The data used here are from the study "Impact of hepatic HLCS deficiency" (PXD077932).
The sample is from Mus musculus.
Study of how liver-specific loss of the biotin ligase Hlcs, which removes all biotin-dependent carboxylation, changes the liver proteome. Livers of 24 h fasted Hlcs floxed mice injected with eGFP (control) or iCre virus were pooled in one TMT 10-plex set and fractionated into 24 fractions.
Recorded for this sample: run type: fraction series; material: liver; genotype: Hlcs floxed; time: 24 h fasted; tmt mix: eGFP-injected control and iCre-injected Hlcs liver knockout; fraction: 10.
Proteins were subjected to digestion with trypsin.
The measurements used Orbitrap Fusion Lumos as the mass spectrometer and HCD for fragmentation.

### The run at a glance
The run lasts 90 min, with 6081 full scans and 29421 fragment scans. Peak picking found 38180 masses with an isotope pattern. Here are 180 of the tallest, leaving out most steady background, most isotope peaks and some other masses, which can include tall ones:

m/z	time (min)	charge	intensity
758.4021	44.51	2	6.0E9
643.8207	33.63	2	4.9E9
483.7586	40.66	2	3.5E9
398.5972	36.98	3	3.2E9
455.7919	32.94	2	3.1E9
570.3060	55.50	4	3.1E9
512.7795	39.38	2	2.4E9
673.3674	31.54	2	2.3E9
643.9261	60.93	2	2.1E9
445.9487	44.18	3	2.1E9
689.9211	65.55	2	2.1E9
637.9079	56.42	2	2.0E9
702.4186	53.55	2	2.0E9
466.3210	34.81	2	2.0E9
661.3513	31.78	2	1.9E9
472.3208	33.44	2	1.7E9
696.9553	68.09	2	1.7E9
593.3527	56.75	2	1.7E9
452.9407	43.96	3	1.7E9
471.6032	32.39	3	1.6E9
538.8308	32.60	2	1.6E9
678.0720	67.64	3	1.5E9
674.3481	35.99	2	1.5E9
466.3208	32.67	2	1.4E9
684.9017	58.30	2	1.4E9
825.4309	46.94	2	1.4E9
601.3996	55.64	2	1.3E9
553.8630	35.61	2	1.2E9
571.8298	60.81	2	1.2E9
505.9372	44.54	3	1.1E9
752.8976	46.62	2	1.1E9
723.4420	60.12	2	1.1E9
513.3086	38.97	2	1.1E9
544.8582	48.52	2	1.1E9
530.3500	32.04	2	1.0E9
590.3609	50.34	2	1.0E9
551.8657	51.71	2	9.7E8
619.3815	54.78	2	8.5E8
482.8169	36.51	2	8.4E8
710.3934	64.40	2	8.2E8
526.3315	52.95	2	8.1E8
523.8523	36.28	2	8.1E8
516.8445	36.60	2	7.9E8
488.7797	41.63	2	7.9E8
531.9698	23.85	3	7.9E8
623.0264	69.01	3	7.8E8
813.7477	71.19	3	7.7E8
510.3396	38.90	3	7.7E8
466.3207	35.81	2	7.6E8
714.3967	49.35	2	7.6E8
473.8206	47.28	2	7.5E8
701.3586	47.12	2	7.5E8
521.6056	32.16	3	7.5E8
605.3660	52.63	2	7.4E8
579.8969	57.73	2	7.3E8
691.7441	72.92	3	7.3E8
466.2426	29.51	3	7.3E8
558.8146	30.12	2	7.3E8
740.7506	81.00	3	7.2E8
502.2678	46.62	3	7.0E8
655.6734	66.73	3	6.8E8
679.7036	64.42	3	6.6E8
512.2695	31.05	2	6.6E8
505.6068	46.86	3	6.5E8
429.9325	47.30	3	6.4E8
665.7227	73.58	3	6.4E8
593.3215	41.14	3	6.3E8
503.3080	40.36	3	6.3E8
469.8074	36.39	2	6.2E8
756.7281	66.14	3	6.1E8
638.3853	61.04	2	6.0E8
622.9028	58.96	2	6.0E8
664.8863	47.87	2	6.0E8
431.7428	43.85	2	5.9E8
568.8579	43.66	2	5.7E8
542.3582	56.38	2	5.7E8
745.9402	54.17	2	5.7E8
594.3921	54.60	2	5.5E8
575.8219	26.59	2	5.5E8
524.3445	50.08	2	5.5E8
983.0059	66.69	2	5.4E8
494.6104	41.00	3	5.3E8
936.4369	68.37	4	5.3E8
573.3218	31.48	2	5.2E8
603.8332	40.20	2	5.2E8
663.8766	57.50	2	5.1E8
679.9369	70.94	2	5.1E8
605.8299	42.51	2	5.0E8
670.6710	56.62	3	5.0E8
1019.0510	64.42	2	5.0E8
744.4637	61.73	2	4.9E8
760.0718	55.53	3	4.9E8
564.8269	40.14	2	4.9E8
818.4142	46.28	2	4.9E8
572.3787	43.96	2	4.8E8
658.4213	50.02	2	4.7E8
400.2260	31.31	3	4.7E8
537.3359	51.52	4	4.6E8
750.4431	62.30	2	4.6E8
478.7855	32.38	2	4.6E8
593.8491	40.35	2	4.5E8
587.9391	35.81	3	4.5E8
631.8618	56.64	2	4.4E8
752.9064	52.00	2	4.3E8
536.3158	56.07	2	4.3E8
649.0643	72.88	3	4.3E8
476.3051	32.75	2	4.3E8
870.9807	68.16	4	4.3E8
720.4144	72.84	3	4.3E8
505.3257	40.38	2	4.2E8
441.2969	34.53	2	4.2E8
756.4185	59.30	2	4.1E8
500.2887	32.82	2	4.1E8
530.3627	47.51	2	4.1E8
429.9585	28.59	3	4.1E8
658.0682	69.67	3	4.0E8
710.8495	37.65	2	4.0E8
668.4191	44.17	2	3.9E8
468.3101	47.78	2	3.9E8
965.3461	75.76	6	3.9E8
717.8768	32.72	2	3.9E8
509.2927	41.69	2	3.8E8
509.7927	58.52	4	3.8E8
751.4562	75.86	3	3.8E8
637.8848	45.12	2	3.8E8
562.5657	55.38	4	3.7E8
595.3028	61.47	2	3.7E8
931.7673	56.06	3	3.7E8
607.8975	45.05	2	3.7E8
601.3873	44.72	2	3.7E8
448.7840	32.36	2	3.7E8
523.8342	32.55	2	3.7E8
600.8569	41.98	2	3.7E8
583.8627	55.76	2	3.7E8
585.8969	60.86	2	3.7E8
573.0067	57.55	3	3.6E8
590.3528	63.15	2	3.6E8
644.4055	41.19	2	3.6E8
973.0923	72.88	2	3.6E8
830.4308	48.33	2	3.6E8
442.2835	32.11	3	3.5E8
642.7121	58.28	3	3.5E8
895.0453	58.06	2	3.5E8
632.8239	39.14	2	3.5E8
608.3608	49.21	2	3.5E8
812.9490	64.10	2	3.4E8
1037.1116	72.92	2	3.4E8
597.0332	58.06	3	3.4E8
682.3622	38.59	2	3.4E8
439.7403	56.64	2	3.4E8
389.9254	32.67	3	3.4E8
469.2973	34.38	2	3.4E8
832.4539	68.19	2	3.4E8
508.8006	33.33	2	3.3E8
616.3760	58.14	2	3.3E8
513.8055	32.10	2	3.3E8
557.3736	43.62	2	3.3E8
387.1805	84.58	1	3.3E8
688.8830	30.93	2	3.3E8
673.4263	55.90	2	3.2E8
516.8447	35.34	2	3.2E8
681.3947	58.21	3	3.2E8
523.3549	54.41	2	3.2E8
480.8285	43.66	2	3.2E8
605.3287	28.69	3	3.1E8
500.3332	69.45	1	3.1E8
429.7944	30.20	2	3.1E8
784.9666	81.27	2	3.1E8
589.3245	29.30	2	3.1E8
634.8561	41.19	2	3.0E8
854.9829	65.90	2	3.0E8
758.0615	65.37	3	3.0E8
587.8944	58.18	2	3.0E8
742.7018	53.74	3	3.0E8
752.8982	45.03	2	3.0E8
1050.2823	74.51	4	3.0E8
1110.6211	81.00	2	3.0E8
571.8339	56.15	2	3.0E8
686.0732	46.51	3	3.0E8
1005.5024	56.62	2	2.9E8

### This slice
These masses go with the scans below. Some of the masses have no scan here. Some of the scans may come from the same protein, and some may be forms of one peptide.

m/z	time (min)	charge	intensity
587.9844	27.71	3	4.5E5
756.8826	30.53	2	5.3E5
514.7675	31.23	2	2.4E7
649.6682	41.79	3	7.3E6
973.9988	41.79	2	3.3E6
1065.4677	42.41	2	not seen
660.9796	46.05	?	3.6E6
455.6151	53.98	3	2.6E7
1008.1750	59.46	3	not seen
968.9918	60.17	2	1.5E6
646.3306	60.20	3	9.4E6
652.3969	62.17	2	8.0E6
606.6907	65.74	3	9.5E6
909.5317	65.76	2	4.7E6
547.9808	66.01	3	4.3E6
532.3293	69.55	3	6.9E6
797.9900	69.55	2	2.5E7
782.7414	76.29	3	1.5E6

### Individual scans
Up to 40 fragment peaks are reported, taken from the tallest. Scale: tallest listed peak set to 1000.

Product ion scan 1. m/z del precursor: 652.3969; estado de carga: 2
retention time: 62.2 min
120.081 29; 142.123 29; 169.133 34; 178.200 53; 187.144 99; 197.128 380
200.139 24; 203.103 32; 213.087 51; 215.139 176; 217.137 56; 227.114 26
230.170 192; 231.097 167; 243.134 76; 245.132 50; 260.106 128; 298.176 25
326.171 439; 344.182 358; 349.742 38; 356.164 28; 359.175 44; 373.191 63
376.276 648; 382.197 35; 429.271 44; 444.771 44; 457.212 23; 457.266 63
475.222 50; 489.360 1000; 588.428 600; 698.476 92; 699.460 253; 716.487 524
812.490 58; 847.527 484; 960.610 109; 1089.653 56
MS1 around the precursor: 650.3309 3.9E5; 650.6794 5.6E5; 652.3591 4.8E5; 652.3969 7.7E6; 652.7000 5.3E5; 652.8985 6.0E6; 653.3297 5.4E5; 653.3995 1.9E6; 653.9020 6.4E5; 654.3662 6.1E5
Annotated peaks: 376.276 = y1 +K(+229.16); 489.360 = y2 +L; 588.428 = y3 +V; 716.487 = y4 +Q; 847.527 = y5 +M; 960.610 = y6 +L; 1089.653 = y7 +E; 215.139 = b2 +IT; 344.182 = b3 +E; 457.266 = b4 +L; 698.476 = y4-H2O; 699.460 = y4-NH3; 197.128 = b2-H2O; 326.171 = b3-H2O; 187.144 = a2; 429.271 = a4; 203.103 = int TE-CO; 213.087 = int TE-H2O; 217.137 = int LM-CO; 231.097 = int TE; 243.134 = int EL; 245.132 = int LM; 260.106 = int MQ; 359.175 = int MQV; 373.191 = int LMQ; 475.222 = int TELM; 230.170 = tag ion
Putative IDs:
  ITELMQVLK(+229.16) | 99%
Protein: ATP-binding cassette sub-family D member 3 (Abcd3, P55096)

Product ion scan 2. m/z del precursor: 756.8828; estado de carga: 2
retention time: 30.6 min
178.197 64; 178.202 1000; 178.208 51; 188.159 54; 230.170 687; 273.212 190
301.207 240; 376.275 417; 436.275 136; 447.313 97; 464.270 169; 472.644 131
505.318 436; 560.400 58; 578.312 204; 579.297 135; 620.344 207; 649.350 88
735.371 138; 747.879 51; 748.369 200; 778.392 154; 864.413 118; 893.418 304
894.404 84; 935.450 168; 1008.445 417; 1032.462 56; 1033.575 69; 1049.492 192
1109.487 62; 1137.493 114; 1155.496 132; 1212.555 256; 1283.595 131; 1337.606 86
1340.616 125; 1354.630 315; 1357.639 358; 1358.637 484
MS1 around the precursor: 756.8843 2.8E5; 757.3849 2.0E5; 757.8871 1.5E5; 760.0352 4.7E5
Annotated peaks: 376.275 = y1 +K(+229.16); 505.318 = y2 +E; 620.344 = y3 +N(+0.98); 735.371 = y4 +D; 864.413 = y5 +E; 935.450 = y6 +A; 1049.492 = y7 +N; 1212.555 = y8 +Y; 301.207 = b1 +(+229.16)-A; 464.270 = b2 +Y; 578.312 = b3 +N; 649.350 = b4 +A; 778.392 = b5 +E; 893.418 = b6 +D; 1008.445 = b7 +N(+0.98); 1137.493 = b8 +E; 1032.462 = y7-NH3; 273.212 = a1; 436.275 = a2; 1109.487 = a8; 747.879 = parent-H2O++; 748.369 = parent-NH3++; 230.170 = tag ion
Putative IDs:
  (+229.16)-AYNAEDN(+0.98)EK(+229.16) | 99%
Protein: CXXC motif containing zinc binding protein (Czib, Q8BHG2)

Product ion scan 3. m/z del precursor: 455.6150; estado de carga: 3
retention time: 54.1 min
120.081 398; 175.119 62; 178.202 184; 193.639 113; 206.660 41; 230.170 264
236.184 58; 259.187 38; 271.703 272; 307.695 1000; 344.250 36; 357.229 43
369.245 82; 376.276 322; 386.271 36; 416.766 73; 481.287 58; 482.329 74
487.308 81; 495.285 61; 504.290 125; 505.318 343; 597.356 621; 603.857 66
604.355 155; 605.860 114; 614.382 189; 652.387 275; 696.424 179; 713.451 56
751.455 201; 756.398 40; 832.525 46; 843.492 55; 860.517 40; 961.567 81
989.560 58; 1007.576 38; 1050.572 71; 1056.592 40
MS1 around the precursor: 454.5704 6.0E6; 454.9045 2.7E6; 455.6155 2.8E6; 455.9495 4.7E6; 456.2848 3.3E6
Annotated peaks: 376.276 = y1 +K(+229.16); 505.318 = y2 +E; 652.387 = y3 +F; 751.455 = y4 +V; 386.271 = b1 +(+229.16)-R; 193.639 = b1++; 614.382 = b3 +LD; 307.695 = b3++; 713.451 = b4 +V; 357.229 = b4++; 860.517 = b5 +F; 989.560 = b6 +E; 495.285 = b6++; 487.308 = y2-H2O; 482.329 = b2-NH3; 597.356 = b3-NH3; 696.424 = b4-NH3; 843.492 = b5-NH3; 832.525 = a5; 961.567 = a6; 120.081 = F immonium; 230.170 = tag ion
Putative IDs:
  (+229.16)-RLDVFEK(+229.16) | 99%
Protein: 26S proteasome non-ATPase regulatory subunit 1 (Psmd1, Q3TXS7)

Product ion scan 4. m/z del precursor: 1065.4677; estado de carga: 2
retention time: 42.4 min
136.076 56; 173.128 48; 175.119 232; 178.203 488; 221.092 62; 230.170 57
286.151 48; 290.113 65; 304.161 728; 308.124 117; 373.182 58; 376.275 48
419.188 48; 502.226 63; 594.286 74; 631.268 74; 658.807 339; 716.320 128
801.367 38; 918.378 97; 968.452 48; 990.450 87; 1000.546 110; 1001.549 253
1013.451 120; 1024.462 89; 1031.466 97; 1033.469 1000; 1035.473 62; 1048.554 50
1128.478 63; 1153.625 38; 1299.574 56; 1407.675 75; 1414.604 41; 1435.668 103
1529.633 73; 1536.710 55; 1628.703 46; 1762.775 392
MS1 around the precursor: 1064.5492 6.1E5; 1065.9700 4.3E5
Annotated peaks: 175.119 = y1 +R; 304.161 = y2 +E; 419.188 = y3 +D; 221.092 = b2 +YG; 308.124 = b3 +S; 1035.473 = b9; 1435.668 = b13; 286.151 = y2-H2O; 502.226 = y4-CH4SO; 631.268 = y5-CH4SO; 918.378 = y8-CH4SO; 1031.466 = y9-CH4SO; 290.113 = b3-H2O; 1762.775 = b16-CH4SO; 1407.675 = a13; 1033.469 = parent-CH4SO++; 136.076 = Y immonium
Putative IDs:
  YGSIVDDERLSAEEM(+15.99)DER | 90%
Protein: Ras GTPase-activating-like protein IQGAP2 (Iqgap2, Q3UQ44)

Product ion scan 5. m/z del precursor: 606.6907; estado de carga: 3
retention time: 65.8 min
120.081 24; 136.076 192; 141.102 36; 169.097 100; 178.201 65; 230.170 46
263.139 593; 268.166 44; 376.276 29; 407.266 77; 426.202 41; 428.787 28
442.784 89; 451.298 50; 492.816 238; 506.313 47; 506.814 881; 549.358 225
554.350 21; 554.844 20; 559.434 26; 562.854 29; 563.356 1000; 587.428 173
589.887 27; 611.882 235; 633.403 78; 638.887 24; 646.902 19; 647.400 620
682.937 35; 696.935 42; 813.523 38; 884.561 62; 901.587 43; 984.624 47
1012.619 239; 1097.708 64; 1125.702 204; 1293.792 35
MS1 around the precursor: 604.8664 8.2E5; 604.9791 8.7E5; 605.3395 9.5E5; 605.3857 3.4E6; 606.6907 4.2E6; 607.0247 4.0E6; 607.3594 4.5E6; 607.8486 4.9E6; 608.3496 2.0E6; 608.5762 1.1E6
Annotated peaks: 263.139 = y2 +PF; 426.202 = y3 +Y; 587.428 = b1 +(+229.16)-K(+229.16); 813.523 = b3 +PE; 407.266 = b3++; 884.561 = b4 +A; 442.784 = b4++; 1012.619 = b5 +Q; 506.814 = b5++; 1125.702 = b6 +L; 563.356 = b6++; 611.882 = b7++ +P; 1293.792 = b8 +A; 647.400 = b8++; 696.935 = b9++ +V; 554.350 = b6-H2O++; 554.844 = b6-NH3++; 638.887 = b8-NH3++; 559.434 = a1; 984.624 = a5; 1097.708 = a6; 141.102 = int PA-CO; 169.097 = int PA; 268.166 = int PAV; 120.081 = F immonium; 136.076 = Y immonium; 230.170 = tag ion
Putative IDs:
  (+229.16)-K(+229.16)PEAQLPAVYPF | 99%
Protein: Ras GTPase-activating-like protein IQGAP2 (Iqgap2, Q3UQ44)

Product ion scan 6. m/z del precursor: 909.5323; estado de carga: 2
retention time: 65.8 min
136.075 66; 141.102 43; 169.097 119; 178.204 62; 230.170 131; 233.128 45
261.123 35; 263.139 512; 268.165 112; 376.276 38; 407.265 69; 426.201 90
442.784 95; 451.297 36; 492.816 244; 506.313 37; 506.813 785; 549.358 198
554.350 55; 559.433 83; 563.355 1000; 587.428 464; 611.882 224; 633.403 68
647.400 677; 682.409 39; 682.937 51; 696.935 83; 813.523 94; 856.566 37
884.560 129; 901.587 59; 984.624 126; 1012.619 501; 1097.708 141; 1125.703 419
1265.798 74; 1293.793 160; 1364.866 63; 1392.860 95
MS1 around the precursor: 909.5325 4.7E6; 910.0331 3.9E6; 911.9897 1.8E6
The same neutral mass as scan 5, in a different charge state and at about the same time. Shared peaks include scan 5's b6, b6++, b7++, b8, b8++, b9++, y2 and y3.
Annotated peaks: 263.139 = y2 +PF; 426.201 = y3 +Y; 587.428 = b1 +(+229.16)-K(+229.16); 813.523 = b3 +PE; 884.560 = b4 +A; 1012.619 = b5 +Q; 1125.703 = b6 +L; 563.355 = b6++; 611.882 = b7++ +P; 1293.793 = b8 +A; 647.400 = b8++; 1392.860 = b9 +V; 696.935 = b9++; 554.350 = b6-H2O++; 559.433 = a1; 856.566 = a4; 984.624 = a5; 1097.708 = a6; 1265.798 = a8; 1364.866 = a9; 141.102 = int PA-CO; 169.097 = int PA; 233.128 = int YP-CO; 261.123 = int YP; 268.165 = int PAV; 136.075 = Y immonium; 230.170 = tag ion
Putative IDs:
  (+229.16)-K(+229.16)PEAQLPAVYPF | 99%
Protein: Ras GTPase-activating-like protein IQGAP2 (Iqgap2, Q3UQ44)

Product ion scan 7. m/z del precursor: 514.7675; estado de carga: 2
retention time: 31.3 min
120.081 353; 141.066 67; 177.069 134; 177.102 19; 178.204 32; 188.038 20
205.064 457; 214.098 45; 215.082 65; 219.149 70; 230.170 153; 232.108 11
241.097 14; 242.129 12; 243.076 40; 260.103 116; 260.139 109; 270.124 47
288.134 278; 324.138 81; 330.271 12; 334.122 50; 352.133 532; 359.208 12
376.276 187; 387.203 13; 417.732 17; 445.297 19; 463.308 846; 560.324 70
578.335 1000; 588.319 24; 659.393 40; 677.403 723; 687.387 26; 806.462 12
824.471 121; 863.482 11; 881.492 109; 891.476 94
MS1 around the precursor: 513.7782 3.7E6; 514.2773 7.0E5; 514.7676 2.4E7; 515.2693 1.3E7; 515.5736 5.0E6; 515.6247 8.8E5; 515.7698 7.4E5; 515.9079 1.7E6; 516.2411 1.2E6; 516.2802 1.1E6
Annotated peaks: 376.276 = y1 +K(+229.16); 463.308 = y2 +S; 578.335 = y3 +D; 677.403 = y4 +V; 824.471 = y5 +F; 881.492 = y6 +G; 205.064 = b2 +M(+15.99)G; 352.133 = b3 +F; 445.297 = y2-H2O; 560.324 = y3-H2O; 659.393 = y4-H2O; 806.462 = y5-H2O; 863.482 = y6-H2O; 141.066 = b2-CH4SO; 288.134 = b3-CH4SO; 334.122 = b3-H2O; 387.203 = b4-CH4SO; 177.069 = a2; 324.138 = a3; 120.081 = F immonium; 230.170 = tag ion
Putative IDs:
  M(+15.99)GFVDSK(+229.16) | 99%
Protein: Dipeptidyl peptidase 4 (Dpp4, P28843)

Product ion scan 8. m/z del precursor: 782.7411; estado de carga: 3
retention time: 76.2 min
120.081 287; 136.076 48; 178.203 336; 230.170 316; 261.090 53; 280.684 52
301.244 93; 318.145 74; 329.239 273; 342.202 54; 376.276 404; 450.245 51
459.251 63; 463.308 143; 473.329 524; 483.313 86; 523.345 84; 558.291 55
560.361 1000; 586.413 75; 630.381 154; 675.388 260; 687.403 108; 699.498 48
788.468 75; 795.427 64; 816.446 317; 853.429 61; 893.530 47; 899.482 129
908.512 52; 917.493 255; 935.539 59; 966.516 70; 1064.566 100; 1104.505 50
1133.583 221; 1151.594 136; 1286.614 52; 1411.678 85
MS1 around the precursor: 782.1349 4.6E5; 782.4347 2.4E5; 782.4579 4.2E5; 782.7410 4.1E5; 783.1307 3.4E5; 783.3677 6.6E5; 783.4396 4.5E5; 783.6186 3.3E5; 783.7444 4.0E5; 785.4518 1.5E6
Annotated peaks: 376.276 = y1 +K(+229.16); 463.308 = y2 +S; 560.361 = y3 +P; 280.684 = y3++; 675.388 = y4 +D; 788.468 = y5 +L; 935.539 = y6 +F; 329.239 = b1 +(+229.16)-V; 483.313 = b3 +PG; 630.381 = b4 +F; 687.403 = b5 +G; 816.446 = b6 +E; 917.493 = b7 +T; 1064.566 = b8 +F; 1151.594 = b9 +S; 1411.678 = b11 +ME; 899.482 = b7-H2O; 1133.583 = b9-H2O; 301.244 = a1; 261.090 = int ME; 120.081 = F immonium; 230.170 = tag ion
Putative IDs:
  (+229.16)-VPGFGETFSMEFLDPSK(+229.16) | 99%
Protein: Lysosomal phospholipase A and acyltransferase (Pla2g15, Q8VEB4)

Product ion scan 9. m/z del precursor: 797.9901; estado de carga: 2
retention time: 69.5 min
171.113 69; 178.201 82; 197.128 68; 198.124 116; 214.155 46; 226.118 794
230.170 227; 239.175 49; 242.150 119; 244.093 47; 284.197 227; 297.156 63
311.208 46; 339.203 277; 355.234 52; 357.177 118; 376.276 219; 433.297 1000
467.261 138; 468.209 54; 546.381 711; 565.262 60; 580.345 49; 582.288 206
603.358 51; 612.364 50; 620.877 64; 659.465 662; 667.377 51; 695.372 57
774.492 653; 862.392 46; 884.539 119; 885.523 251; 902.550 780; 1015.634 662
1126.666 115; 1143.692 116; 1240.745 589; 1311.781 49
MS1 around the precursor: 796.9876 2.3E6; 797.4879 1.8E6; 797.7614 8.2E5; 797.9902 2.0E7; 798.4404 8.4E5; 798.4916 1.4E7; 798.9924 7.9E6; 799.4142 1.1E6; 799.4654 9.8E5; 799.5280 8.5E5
Annotated peaks: 376.276 = y1 +K(+229.16); 433.297 = y2 +G; 546.381 = y3 +L; 659.465 = y4 +L; 774.492 = y5 +D; 902.550 = y6 +Q; 1015.634 = y7 +I; 1143.692 = y8 +Q; 1240.745 = y9 +P; 620.877 = y9++; 1311.781 = y10 +A; 171.113 = b2 +LG; 284.197 = b3 +I; 355.234 = b4 +A; 580.345 = b6 +PQ; 884.539 = y6-H2O; 885.523 = y6-NH3; 1126.666 = y8-NH3; 612.364 = y9-NH3++; 198.124 = int PQ-CO; 214.155 = int QI-CO; 226.118 = int PQ; 242.150 = int QI; 244.093 = int QD; 297.156 = int APQ; 339.203 = int PQI; 357.177 = int IQD; 467.261 = int PQIQ; 582.288 = int PQIQD; 695.372 = int PQIQDL; 230.170 = tag ion
Putative IDs:
  LGIAPQIQDLLGK(+229.16) | 99%
Protein: Ras GTPase-activating-like protein IQGAP2 (Iqgap2, Q3UQ44)

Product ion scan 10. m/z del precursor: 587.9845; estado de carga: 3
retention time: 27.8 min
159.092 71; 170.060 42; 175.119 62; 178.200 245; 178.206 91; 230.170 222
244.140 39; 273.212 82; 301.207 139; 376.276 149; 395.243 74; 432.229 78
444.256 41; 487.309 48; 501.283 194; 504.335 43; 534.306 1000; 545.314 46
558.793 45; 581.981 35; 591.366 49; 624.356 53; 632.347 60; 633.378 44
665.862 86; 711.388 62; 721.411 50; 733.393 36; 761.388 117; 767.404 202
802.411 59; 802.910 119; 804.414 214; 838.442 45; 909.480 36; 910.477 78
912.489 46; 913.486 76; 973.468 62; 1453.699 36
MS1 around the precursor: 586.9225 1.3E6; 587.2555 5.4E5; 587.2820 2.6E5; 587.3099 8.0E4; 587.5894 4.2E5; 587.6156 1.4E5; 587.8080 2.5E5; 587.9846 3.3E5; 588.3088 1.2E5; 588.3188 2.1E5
Annotated peaks: 376.276 = y1 +K(+229.16); 504.335 = y2 +Q; 633.378 = y3 +E; 395.243 = y4++ +R; 501.283 = y6++ +PD; 665.862 = y9++ +ISE; 432.229 = b2 +(+229.16)-SD; 545.314 = b3 +I; 632.347 = b4 +S; 761.388 = b5 +E; 973.468 = b7 +PD; 487.309 = y2-NH3; 733.393 = a5; 581.981 = parent-H2O+++; 230.170 = tag ion
Putative IDs:
  (+229.16)-SDISEPDREQK(+229.16) | 99%
Protein: THO complex subunit 2 (Thoc2, B1AZI6)

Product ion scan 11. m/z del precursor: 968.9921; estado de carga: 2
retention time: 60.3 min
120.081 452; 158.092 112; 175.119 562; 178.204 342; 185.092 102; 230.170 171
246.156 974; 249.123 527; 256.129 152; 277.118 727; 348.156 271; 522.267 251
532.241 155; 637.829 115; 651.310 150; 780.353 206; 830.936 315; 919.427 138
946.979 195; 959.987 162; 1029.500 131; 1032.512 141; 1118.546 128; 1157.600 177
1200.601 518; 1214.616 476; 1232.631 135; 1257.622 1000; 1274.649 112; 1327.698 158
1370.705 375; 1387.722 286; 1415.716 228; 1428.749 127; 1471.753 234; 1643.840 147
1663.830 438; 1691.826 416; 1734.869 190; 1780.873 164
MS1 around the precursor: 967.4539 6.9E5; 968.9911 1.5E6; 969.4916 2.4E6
Annotated peaks: 175.119 = y1 +R; 246.156 = y2 +A; 522.267 = y4 +FE; 651.310 = y5 +E; 780.353 = y6 +E; 1274.649 = y11; 637.829 = y11++; 1387.722 = y12 +L; 830.936 = y15++ +ATT; 277.118 = b2 +FE; 348.156 = b3 +A; 1415.716 = b13; 1691.826 = b15 +FE; 158.092 = y1-NH3; 919.427 = y7-NH3; 1032.512 = y8-NH3; 1200.601 = y10-NH3; 1257.622 = y11-NH3; 1370.705 = y12-NH3; 1471.753 = y13-NH3; 1643.840 = y15-NH3; 532.241 = b5-H2O; 249.123 = a2; 1663.830 = a15; 959.987 = parent-H2O++; 120.081 = F immonium
Putative IDs:
  FEATTLGPALREEFEAR | 99%
Protein: Ras GTPase-activating-like protein IQGAP2 (Iqgap2, Q3UQ44)

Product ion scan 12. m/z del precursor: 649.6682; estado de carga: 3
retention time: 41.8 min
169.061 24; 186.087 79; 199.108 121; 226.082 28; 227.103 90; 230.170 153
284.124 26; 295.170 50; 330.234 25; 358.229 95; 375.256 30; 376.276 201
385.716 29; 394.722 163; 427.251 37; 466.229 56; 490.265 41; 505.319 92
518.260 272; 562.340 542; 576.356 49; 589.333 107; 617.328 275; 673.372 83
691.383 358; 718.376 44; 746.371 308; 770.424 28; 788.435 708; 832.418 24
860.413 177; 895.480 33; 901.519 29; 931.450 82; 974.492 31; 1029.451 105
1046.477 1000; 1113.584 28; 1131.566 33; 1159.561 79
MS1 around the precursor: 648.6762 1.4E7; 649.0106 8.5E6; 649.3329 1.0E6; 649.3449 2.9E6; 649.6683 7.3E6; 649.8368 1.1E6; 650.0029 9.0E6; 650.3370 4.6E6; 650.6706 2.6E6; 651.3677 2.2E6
Annotated peaks: 376.276 = y1 +K(+229.16); 505.319 = y2 +E; 562.340 = y3 +G; 691.383 = y4 +E; 788.435 = y5 +P; 394.722 = y5++; 901.519 = y6 +L; 358.229 = b1 +(+229.16)-Q; 518.260 = b2 +C(+57.02); 617.328 = b3 +V; 746.371 = b4 +E; 860.413 = b5 +N; 931.450 = b6 +A; 1046.477 = b7 +D; 1159.561 = b8 +L; 673.372 = y4-H2O; 770.424 = y5-H2O; 385.716 = y5-H2O++; 1029.451 = b7-NH3; 330.234 = a1; 490.265 = a2; 589.333 = a3; 718.376 = a4; 832.418 = a5; 1131.566 = a8; 186.087 = int NA; 199.108 = int PE-CO; 227.103 = int PE; 284.124 = int PEG; 230.170 = tag ion
Putative IDs:
  (+229.16)-QC(+57.02)VENADLPEGEK(+229.16) | 99%
Protein: 26S proteasome non-ATPase regulatory subunit 1 (Psmd1, Q3TXS7)

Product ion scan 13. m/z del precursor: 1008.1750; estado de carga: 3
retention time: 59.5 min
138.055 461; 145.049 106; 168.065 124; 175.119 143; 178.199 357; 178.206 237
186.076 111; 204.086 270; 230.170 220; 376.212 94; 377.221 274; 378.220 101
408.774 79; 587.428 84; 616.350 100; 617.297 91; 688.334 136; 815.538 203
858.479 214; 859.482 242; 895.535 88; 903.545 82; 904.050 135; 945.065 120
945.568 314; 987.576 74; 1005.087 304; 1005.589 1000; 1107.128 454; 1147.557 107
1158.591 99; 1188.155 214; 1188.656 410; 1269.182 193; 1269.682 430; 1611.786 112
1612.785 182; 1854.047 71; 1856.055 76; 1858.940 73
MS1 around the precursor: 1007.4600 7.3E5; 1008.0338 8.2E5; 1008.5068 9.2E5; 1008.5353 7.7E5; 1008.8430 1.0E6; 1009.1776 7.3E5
Annotated peaks: 175.119 = y1 +R; 587.428 = b1 +(+229.16)-K(+229.16); 815.538 = b3 +LD; 945.568 = b4-NH3; 138.055 = ox HexNAc fragment; 168.065 = ox HexNAc-2H2O; 186.076 = ox HexNAc-H2O; 204.086 = ox HexNAc; 903.545 = Y0++; 1005.087 = Y1++; 230.170 = tag ion; 904.050 = Y0++ 13C
Putative IDs:
  (+229.16)-K(+229.16)LDFIVLN(+1216.42)ETR | 90%
Protein: Dipeptidyl peptidase 4 (Dpp4, P28843)

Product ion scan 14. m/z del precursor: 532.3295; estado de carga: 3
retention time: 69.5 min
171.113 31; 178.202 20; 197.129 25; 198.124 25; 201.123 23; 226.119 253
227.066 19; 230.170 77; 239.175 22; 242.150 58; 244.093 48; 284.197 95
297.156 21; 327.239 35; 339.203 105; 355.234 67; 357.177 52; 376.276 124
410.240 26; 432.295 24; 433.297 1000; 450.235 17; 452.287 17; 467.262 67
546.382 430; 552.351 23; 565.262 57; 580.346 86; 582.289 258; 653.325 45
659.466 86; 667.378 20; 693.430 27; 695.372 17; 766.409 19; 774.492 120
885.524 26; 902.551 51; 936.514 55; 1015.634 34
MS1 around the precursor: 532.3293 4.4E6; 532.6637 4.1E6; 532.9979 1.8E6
The same neutral mass as scan 9, in a different charge state and at about the same time. Recurring here: scan 9's b6, y1, y2, y3, y4, y5, y6 and y7.
Annotated peaks: 376.276 = y1 +K(+229.16); 433.297 = y2 +G; 546.382 = y3 +L; 659.466 = y4 +L; 774.492 = y5 +D; 902.551 = y6 +Q; 1015.634 = y7 +I; 171.113 = b2 +LG; 284.197 = b3 +I; 355.234 = b4 +A; 452.287 = b5 +P; 580.346 = b6 +Q; 693.430 = b7 +I; 936.514 = b9 +QD; 885.524 = y6-NH3; 327.239 = a4; 552.351 = a6; 198.124 = int PQ-CO; 226.119 = int PQ; 242.150 = int QI; 244.093 = int QD; 297.156 = int APQ; 339.203 = int PQI; 357.177 = int IQD; 410.240 = int IAPQ; 467.262 = int PQIQ; 582.289 = int PQIQD; 695.372 = int PQIQDL; 230.170 = tag ion
Putative IDs:
  LGIAPQIQDLLGK(+229.16) | 99%
Protein: Ras GTPase-activating-like protein IQGAP2 (Iqgap2, Q3UQ44)

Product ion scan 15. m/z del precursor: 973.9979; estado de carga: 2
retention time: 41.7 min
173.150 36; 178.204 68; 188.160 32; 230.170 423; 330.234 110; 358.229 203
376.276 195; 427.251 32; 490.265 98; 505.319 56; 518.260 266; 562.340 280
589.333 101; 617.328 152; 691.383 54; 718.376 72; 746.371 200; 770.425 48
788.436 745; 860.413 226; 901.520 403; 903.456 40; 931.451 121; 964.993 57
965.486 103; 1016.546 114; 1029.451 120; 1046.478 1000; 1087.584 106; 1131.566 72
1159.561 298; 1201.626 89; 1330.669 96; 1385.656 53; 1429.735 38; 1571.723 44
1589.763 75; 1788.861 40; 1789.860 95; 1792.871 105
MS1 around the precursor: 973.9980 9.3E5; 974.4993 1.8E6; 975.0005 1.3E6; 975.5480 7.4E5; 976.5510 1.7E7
The same neutral mass as scan 12, in a different charge state and at about the same time. Shared peaks include scan 12's b7, b8, y1, y2, y3, y4, y5 and y6.
Annotated peaks: 376.276 = y1 +K(+229.16); 505.319 = y2 +E; 562.340 = y3 +G; 691.383 = y4 +E; 788.436 = y5 +P; 901.520 = y6 +L; 1016.546 = y7 +D; 1087.584 = y8 +A; 1201.626 = y9 +N; 1330.669 = y10 +E; 1429.735 = y11 +V; 1589.763 = y12 +C(+57.02); 358.229 = b1 +(+229.16)-Q; 518.260 = b2 +C(+57.02); 617.328 = b3 +V; 746.371 = b4 +E; 860.413 = b5 +N; 931.451 = b6 +A; 1046.478 = b7 +D; 1159.561 = b8 +L; 1385.656 = b10 +PE; 1571.723 = b12 +GE; 770.425 = y5-H2O; 1029.451 = b7-NH3; 330.234 = a1; 490.265 = a2; 589.333 = a3; 718.376 = a4; 903.456 = a6; 1131.566 = a8; 964.993 = parent-H2O++; 965.486 = parent-NH3++; 230.170 = tag ion
Putative IDs:
  (+229.16)-QC(+57.02)VENADLPEGEK(+229.16) | 99%
Protein: 26S proteasome non-ATPase regulatory subunit 1 (Psmd1, Q3TXS7)

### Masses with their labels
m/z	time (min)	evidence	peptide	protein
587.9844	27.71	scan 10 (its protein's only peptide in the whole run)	(+229.16)-SDISEPDREQK(+229.16)	Thoc2 (rests on one peptide)
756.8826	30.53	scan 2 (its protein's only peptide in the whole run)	(+229.16)-AYNAEDN(+0.98)EK(+229.16)	Czib (rests on one peptide)
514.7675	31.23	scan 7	M(+15.99)GFVDSK(+229.16)	Dpp4
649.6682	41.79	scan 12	(+229.16)-QC(+57.02)VENADLPEGEK(+229.16)	Psmd1
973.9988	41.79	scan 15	(+229.16)-QC(+57.02)VENADLPEGEK(+229.16)	Psmd1
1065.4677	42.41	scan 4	YGSIVDDERLSAEEM(+15.99)DER	Iqgap2
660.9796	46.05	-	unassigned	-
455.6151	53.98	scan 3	(+229.16)-RLDVFEK(+229.16)	Psmd1
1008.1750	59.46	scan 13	(+229.16)-K(+229.16)LDFIVLN(+1216.42)ETR	Dpp4
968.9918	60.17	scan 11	FEATTLGPALREEFEAR	Iqgap2
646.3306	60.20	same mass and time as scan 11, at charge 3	FEATTLGPALREEFEAR	Iqgap2
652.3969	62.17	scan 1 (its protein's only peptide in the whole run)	ITELMQVLK(+229.16)	Abcd3 (rests on one peptide)
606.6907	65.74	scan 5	(+229.16)-K(+229.16)PEAQLPAVYPF	Iqgap2
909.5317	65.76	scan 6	(+229.16)-K(+229.16)PEAQLPAVYPF	Iqgap2
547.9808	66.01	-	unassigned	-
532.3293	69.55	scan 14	LGIAPQIQDLLGK(+229.16)	Iqgap2
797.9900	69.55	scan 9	LGIAPQIQDLLGK(+229.16)	Iqgap2
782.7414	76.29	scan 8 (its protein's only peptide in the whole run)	(+229.16)-VPGFGETFSMEFLDPSK(+229.16)	Pla2g15 (rests on one peptide)

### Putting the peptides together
- Scans 3, 12 and 15: 2 peptides of 26S proteasome non-ATPase regulatory subunit 1 (Psmd1, Q3TXS7). These scans cover residues 111-123 and 159-165 of its 953 residues.
- Scans 4, 5, 6, 9, 11 and 14: 4 peptides of Ras GTPase-activating-like protein IQGAP2 (Iqgap2, Q3UQ44). These scans cover residues 14-31, 159-171, 328-339 and 667-683 of its 1575 residues.
- Scans 7 and 13: 2 peptides of Dipeptidyl peptidase 4 (Dpp4, P28843). These scans cover residues 507-517 and 610-616 of its 760 residues.